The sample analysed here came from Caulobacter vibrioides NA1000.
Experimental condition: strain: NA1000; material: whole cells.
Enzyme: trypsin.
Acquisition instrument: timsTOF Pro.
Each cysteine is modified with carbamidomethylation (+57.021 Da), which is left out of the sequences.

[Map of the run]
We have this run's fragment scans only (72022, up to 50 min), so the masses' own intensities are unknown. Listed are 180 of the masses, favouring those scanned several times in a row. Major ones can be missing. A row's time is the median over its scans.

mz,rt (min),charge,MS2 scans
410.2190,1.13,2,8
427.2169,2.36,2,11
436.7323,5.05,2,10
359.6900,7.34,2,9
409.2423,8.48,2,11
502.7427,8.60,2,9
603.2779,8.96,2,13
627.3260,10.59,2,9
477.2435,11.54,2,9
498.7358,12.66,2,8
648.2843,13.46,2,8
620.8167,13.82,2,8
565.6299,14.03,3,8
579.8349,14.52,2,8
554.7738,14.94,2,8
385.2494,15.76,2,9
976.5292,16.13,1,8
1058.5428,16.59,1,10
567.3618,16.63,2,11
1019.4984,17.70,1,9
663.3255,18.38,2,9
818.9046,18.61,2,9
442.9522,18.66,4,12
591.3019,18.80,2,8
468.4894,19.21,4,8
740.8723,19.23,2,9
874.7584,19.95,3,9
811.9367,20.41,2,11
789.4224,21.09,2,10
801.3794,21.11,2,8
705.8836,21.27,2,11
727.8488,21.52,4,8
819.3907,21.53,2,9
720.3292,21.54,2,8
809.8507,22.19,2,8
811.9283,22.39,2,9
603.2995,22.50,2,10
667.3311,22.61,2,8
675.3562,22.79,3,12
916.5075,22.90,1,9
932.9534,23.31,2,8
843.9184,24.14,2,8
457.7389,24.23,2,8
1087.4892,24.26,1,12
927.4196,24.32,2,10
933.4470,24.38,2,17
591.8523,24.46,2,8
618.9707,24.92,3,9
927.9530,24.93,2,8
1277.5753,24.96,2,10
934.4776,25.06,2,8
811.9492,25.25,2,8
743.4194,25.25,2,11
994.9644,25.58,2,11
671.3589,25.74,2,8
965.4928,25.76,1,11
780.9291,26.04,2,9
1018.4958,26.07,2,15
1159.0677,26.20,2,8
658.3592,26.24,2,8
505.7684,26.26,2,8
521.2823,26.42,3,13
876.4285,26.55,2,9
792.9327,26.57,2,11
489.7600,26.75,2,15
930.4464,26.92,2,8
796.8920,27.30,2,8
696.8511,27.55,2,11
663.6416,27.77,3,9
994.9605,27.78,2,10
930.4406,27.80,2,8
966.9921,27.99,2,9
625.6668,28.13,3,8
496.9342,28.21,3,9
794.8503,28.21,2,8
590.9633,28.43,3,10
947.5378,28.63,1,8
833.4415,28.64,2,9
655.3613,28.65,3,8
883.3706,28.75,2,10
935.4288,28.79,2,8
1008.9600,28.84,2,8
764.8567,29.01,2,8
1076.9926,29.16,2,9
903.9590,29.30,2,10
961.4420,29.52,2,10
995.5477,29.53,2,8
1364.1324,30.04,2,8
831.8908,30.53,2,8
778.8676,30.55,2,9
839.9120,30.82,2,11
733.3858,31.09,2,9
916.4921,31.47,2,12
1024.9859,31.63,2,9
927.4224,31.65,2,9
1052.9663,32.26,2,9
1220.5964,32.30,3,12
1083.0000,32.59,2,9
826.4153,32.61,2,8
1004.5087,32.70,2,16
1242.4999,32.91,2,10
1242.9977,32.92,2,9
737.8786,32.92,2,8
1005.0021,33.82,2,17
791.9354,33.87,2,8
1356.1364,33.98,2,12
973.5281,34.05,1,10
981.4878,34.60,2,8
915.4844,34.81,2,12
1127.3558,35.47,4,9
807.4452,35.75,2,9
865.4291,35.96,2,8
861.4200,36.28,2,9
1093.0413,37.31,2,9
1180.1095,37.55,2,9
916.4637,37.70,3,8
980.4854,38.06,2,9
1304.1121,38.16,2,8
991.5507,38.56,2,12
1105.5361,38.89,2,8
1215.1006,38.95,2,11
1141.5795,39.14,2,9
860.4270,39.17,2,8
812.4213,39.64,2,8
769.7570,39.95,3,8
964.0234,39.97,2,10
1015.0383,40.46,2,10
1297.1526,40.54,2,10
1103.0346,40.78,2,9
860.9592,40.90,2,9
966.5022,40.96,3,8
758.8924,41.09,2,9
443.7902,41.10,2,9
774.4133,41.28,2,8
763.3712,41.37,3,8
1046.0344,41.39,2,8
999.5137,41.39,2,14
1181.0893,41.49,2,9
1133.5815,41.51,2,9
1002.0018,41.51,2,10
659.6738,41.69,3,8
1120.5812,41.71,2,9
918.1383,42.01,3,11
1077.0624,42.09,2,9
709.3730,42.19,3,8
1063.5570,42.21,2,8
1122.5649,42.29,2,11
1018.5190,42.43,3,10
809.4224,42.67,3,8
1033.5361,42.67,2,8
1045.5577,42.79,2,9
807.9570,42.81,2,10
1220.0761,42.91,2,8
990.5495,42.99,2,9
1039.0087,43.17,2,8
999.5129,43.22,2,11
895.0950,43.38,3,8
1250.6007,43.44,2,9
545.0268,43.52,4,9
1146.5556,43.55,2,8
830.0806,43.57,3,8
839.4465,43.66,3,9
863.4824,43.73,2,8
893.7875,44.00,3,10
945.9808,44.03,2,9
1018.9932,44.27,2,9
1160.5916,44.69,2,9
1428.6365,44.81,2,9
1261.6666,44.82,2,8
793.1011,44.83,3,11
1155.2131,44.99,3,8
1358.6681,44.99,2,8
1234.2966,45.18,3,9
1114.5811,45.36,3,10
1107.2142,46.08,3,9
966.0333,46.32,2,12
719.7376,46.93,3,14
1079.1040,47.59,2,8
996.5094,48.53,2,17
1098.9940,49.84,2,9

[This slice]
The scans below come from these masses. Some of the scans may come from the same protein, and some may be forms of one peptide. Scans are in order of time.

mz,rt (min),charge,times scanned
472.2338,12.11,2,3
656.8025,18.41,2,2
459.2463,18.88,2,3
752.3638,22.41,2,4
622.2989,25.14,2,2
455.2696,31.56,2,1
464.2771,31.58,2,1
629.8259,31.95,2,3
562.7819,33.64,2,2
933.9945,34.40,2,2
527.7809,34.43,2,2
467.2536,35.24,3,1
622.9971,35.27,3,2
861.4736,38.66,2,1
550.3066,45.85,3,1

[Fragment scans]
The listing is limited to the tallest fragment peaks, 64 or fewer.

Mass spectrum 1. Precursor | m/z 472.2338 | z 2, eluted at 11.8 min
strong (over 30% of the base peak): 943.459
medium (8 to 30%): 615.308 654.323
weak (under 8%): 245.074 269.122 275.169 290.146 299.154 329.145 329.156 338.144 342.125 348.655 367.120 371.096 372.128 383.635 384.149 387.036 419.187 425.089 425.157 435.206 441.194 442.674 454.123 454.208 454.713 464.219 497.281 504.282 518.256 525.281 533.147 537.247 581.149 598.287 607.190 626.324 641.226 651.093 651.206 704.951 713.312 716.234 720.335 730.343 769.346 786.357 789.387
Proposed peptide: GRDPVEDR - very high, 99%
Marked peaks: 943.459 prec; 615.308 y5; 654.323 b6; 769.346 b7; 329.156 b3; 290.146 y2; 626.324 a6; 730.343 y6; 525.281 b5; 419.187 y3; 497.281 a5; 435.206 y7-NH3^2+; 299.154 y5-H2O^2+; 598.287 y5-NH3; 518.256 y4; 713.312 y6-NH3

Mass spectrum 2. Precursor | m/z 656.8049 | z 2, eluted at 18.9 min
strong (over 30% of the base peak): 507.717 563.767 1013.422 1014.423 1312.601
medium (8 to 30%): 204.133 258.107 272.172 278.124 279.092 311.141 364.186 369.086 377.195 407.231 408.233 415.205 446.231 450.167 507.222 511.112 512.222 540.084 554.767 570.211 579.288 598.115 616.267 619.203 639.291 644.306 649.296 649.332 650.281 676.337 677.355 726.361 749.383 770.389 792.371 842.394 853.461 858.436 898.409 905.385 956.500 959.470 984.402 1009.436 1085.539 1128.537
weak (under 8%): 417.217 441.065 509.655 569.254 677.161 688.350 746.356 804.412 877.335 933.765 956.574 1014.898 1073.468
Proposed peptide: WLN[Deamidated]GDQTHQGR - low, 50%; or other - low, 50%
Marked peaks: 1312.601 prec; 563.767 y10^2+; 1014.423 y9 isotope; 1013.422 y9; 507.222 y9^2+; 898.409 y8; 272.172 a2; 726.361 y6; 554.767 y10-H2O^2+; 415.205 b3; 570.211 b5-NH3

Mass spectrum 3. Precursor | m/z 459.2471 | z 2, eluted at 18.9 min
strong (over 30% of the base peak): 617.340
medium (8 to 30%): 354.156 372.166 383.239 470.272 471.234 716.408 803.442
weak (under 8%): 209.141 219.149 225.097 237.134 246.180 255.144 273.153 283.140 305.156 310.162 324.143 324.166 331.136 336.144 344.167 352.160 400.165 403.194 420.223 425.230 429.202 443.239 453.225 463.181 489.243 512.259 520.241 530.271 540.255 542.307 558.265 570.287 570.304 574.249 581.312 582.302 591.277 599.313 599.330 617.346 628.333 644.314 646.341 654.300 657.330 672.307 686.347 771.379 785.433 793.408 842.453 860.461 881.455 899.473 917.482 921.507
Proposed peptide: GGSVFSHVK - very high, 99%
Marked peaks: 617.340 y5; 470.272 y4; 372.166 internal FSH; 471.234 internal VFSH; 716.408 y6; 383.239 y3; 803.442 y7; 354.156 internal FSH-H2O; 599.330 y5-H2O; 324.166 internal SHV; 785.433 y7-H2O; 917.482 prec; 860.461 y8; 225.097 internal SH; 672.307 b7; 654.300 b7-H2O; 842.453 y8-H2O; 283.140 b4-H2O; 246.180 y2; 237.134 internal HV; 644.314 a7; 771.379 b8; 209.141 internal HV-CO

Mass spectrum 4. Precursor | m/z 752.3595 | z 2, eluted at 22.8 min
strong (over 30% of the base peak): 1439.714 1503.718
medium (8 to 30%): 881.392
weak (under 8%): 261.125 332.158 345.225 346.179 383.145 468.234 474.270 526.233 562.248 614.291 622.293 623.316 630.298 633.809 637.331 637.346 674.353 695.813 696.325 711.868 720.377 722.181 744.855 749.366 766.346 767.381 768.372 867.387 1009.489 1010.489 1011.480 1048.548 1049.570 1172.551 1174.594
Proposed peptide: LM[Oxidation]AYKDEYEVAR - very high, 99%
Marked peaks: 881.392 y7; 622.293 y10^2+; 261.125 b2; 1172.551 y9; 695.813 y11^2+; 637.331 y5; 1010.489 y8 isotope; 332.158 b3; 1009.489 y8; 345.225 y3; 867.387 b7; 474.270 y4; 623.316 b5

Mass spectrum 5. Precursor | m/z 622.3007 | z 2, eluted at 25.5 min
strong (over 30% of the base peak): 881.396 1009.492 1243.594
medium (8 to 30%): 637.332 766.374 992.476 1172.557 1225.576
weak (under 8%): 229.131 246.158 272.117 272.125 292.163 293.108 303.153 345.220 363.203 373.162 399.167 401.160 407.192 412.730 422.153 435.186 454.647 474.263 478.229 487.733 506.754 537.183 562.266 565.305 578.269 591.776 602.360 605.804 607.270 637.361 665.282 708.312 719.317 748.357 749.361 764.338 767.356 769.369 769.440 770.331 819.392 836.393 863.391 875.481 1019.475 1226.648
Relative to scan 4, this peptide measures about 260.12 Da lighter. Shared peaks include that scan's y3, y4, y5, y7, y8 and y9. Moved by the same mass: scan 4's b5 to 363.203 (b3 here), b7 to 607.270 (b5 here).
Proposed peptide: AYKDEYEVAR - very high, 99%
Marked peaks: 1243.594 prec; 1009.492 y8; 881.396 y7; 766.374 y6; 637.332 y5; 1172.557 y9; 992.476 y8-NH3; 474.263 y4; 478.229 b4; 607.270 b5; 292.163 internal YK; 345.220 y3; 407.192 internal YKD; 229.131 y2-NH3; 246.158 y2; 363.203 b3; 749.361 y6-NH3; 578.269 y9-NH3^2+; 748.357 y6-H2O; 422.153 internal EYE; 770.331 b6; 537.183 internal DEYE; 863.391 y7-H2O

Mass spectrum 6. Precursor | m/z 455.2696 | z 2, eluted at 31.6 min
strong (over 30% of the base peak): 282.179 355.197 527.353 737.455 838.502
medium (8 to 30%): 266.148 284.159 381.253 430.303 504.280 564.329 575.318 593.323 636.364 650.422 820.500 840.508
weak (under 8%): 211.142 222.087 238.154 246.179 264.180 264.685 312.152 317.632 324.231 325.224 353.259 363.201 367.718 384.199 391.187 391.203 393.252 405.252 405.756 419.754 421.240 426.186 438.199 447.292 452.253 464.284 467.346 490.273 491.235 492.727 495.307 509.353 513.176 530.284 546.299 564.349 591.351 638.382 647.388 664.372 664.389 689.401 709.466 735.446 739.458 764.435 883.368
Proposed peptide: AES[Dehydrated]LPLAVK - low, 50%; or AE[Dehydrated]SLPLAVK - very low, 35%
Marked peaks (first sequence): 527.353 y5; 282.179 internal PLA; 838.502 y8; 593.323 b6; 430.303 y4; 820.500 y8-H2O; 575.318 b6-H2O; 664.372 b7; 264.180 y5^2+; 246.179 y2; 312.152 internal ES[Dehydrated]L; 709.466 y7; 419.754 y8^2+

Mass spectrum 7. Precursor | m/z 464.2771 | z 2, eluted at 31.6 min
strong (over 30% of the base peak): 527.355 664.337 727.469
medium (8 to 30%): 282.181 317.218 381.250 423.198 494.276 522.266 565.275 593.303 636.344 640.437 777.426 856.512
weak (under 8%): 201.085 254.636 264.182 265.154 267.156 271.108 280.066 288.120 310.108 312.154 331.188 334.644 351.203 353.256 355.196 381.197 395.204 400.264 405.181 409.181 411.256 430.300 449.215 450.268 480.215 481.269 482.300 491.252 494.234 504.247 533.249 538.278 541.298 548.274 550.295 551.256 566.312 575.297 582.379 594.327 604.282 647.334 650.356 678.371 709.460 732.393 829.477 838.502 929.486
Proposed peptide: AESLPLAVK - very high, 99%
Marked peaks: 527.355 y5; 727.469 y7; 640.437 y6; 317.218 y3; 282.181 internal PLA; 381.250 internal PLAV; 856.512 y8; 430.300 y4; 288.120 b3; 838.502 y8-H2O; 411.256 internal SLPL; 709.460 y7-H2O; 264.182 y5^2+; 201.085 b2

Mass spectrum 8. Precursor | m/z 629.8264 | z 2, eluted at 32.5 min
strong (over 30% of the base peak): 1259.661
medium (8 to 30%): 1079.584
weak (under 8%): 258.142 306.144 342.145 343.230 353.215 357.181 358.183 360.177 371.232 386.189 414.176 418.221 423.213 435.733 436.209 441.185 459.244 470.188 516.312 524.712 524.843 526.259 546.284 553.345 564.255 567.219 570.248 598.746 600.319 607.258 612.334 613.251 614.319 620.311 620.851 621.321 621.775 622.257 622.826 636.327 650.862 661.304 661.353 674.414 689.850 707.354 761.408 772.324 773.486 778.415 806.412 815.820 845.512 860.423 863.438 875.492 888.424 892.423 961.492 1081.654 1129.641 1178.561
Proposed peptide: TVGLVQDGAGWR - high, 90%
Marked peaks: 888.424 y8; 258.142 b3; 661.304 y6; 371.232 b4; 621.321 prec-NH3^2+; 418.221 y3; 436.209 y8-NH3^2+; 353.215 b4-H2O; 546.284 y5; 772.324 y7-NH3

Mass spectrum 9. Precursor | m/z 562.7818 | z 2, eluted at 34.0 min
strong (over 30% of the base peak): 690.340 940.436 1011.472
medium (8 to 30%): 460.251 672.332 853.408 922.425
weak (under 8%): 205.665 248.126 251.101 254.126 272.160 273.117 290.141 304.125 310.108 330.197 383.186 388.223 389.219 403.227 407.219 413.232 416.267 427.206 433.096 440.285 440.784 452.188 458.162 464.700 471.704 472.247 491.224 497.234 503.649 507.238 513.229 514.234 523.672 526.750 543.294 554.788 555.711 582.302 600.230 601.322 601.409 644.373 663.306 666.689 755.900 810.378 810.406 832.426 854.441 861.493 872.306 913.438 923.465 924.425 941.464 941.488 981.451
Proposed peptide: IASYETGLDR - very high, 99%
Marked peaks: 940.436 y8; 1011.472 y9; 690.340 y6; 853.408 y7; 460.251 y4; 922.425 y8-H2O; 672.332 y6-H2O; 272.160 b3; 427.206 y7^2+; 497.234 y9-H2O^2+; 273.117 y2-NH3; 290.141 y2; 251.101 internal SY; 403.227 y3; 543.294 y5-H2O

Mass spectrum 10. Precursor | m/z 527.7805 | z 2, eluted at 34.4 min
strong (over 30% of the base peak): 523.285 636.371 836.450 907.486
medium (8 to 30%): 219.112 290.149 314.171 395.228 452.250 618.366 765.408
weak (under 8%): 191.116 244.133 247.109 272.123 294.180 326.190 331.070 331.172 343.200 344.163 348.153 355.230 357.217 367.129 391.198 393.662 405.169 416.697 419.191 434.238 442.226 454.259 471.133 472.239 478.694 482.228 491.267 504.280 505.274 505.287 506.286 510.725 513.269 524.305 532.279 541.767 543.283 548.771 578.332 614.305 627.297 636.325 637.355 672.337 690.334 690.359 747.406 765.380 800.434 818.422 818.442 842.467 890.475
Proposed peptide: FAAELAGTFK - very high, 99%
Marked peaks: 836.450 y8; 636.371 y6; 907.486 y9; 523.285 y5; 765.408 y7; 452.250 y4; 314.171 internal AEL; 618.366 y6-H2O; 219.112 b2; 290.149 b3; 395.228 y3; 747.406 y7-H2O; 419.191 b4; 818.442 y8-H2O; 434.238 y4-H2O; 191.116 a2; 505.274 y5-H2O; 391.198 a4; 532.279 b5; 272.123 internal AAE; 504.280 a5; 294.180 y2

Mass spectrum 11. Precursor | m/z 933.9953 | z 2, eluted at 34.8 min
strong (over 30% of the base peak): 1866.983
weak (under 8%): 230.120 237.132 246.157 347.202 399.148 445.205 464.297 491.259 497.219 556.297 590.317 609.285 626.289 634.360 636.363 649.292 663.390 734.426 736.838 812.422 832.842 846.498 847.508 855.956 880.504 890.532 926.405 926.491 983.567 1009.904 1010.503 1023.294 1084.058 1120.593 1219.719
Proposed peptide: VESFANVHHLVSTVTAR - high, 90%
Marked peaks: 1866.983 prec; 983.567 y9; 246.157 y2; 347.202 y3; 445.205 b4-H2O; 634.360 y6; 846.498 y8

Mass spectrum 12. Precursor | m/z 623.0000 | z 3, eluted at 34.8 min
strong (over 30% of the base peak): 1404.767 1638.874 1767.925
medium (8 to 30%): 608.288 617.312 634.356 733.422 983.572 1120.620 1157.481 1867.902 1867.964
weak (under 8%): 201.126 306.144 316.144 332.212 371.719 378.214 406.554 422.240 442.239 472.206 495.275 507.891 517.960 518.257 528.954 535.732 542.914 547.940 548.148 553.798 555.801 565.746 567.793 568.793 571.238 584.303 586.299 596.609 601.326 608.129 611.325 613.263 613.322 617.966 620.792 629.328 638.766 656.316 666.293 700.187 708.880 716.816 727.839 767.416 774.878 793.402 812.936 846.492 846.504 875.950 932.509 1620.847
Same neutral mass as scan 11, in a different charge state and at about the same time. Recurring here: scan 11's y6, y8 and y9.
Proposed peptide: VESFANVHHLVSTVTAR - very high, 99%
Marked peaks: 1638.874 y15; 1404.767 y13; 1767.925 y16; 1120.620 y10; 617.312 b11^2+; 634.356 y6; 733.422 y7; 983.572 y9; 875.950 y16-NH3^2+; 1620.847 y15-H2O; 846.504 y8; 201.126 a2; 567.793 b10^2+; 306.144 internal SFA; 767.416 y14-H2O^2+

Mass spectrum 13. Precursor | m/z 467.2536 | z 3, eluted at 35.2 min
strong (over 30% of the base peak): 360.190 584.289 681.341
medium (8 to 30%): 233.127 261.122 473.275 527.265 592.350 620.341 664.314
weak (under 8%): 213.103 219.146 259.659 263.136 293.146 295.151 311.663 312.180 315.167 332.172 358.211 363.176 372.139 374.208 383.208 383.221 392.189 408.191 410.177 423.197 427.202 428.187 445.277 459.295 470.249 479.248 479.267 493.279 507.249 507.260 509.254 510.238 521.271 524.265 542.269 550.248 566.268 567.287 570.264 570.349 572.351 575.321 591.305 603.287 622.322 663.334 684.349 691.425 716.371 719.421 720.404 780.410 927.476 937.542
Proposed peptide: PYVLFVPGGSAHR - very high, 99%
Marked peaks: 681.341 y7; 584.289 y6; 360.190 b3; 473.275 b4; 620.341 b5; 527.265 y5; 261.122 b2; 664.314 y7-NH3; 592.350 a5; 233.127 a2; 445.277 a4; 509.254 y5-H2O; 510.238 y5-NH3; 312.180 y2; 470.249 y4; 295.151 y2-NH3; 719.421 b6; 383.221 y3; 663.334 y7-H2O; 459.295 internal VLFV; 927.476 y9; 332.172 y7-H2O^2+; 780.410 y8

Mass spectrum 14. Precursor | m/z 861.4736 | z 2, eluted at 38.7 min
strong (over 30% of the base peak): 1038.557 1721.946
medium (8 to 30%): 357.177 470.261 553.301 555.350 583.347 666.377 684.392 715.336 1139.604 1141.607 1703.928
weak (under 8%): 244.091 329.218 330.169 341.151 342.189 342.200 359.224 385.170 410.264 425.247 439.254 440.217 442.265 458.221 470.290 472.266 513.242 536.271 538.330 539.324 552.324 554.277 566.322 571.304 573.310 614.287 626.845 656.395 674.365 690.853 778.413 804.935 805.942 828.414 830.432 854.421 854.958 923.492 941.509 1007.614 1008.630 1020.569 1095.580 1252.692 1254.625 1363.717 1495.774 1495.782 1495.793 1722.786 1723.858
Proposed peptide: LLDQLTPLITTHDGGK - very high, 99%
Marked peaks: 1721.946 prec; 1038.557 y10; 470.261 b4; 1139.604 y11; 684.392 b6; 583.347 b5; 666.377 b6-H2O; 715.336 y7; 357.177 internal LDQ; 555.350 a5; 513.242 y5; 1495.774 y14; 1252.692 y12; 614.287 y6; 1363.717 y13-NH3; 342.200 b3; 1007.614 b9; 828.414 y8; 244.091 internal DQ; 442.265 a4; 941.509 y9; 458.221 internal DQLT; 656.395 a6; 566.322 b5-NH3; 804.935 y15^2+; 923.492 y9-H2O; 626.845 y12^2+

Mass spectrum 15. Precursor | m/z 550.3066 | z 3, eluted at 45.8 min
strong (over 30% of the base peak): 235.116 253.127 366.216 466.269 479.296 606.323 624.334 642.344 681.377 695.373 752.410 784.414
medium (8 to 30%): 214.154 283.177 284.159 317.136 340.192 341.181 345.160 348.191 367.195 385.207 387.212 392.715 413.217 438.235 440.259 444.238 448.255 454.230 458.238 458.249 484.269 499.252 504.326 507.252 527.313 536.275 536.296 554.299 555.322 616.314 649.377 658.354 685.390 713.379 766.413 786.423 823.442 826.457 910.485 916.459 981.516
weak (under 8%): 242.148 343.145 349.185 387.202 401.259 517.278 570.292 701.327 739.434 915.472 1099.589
Proposed peptide: ALPVSTVASAAMALLPH - very high, 99%
Marked peaks: 253.127 y2; 681.377 y6; 479.296 y4; 752.410 y7; 366.216 y3; 823.442 y8; 345.160 internal AAMA; 284.159 internal PVS; 385.207 internal PVST; 910.485 y9; 826.457 b9; 981.516 y10; 1099.589 b12; 739.434 b8

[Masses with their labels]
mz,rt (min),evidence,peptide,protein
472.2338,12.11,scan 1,GRDPVEDR,Para-aminobenzoate synthetase component I (A0A0H3CAL9)
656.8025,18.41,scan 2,WLN[Deamidated]GDQTHQGR (uncertain),"Beta-galactosidase (A0A0H3CBS5), if the peptide is right"
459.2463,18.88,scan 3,GGSVFSHVK,vor
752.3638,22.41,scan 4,LM[Oxidation]AYKDEYEVAR,vor
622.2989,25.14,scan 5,AYKDEYEVAR,vor
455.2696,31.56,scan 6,AES[Dehydrated]LPLAVK (site uncertain),vor
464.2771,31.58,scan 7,AESLPLAVK,vor
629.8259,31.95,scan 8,TVGLVQDGAGWR,Para-aminobenzoate synthetase component I (A0A0H3CAL9)
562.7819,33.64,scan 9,IASYETGLDR,vor
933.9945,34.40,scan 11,VESFANVHHLVSTVTAR,Para-aminobenzoate synthetase component I (A0A0H3CAL9)
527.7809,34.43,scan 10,FAAELAGTFK,vor
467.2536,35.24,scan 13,PYVLFVPGGSAHR,ADP-heptose--LPS heptosyltransferase (A0A0H3C7B3)
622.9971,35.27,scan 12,VESFANVHHLVSTVTAR,Para-aminobenzoate synthetase component I (A0A0H3CAL9)
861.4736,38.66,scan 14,LLDQLTPLITTHDGGK,Beta-galactosidase (A0A0H3CBS5)
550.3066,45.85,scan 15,ALPVSTVASAAMALLPH,ADP-heptose--LPS heptosyltransferase (A0A0H3C7B3)

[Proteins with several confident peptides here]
- Scans 1, 8, 11 and 12: 3 peptides of Para-aminobenzoate synthetase component I (CCNA_03048, A0A0H3CAL9). These scans cover residues 348-355, 399-415 and 478-489 of its 524 residues.
- Scans 3, 4, 5, 6, 7, 9 and 10: 6 peptides of 2-oxoacid ferredoxin oxidoreductase Vor (vor, A0A0H3CCR2). These scans cover residues 762-770, 994-1005, 1012-1021, 1087-1096 and 1103-1111 of its 1146 residues.
- Scans 13 and 15: 2 peptides of ADP-heptose--LPS heptosyltransferase (CCNA_01103, A0A0H3C7B3). These scans cover residues 180-192 and 307-323 of its 323 residues.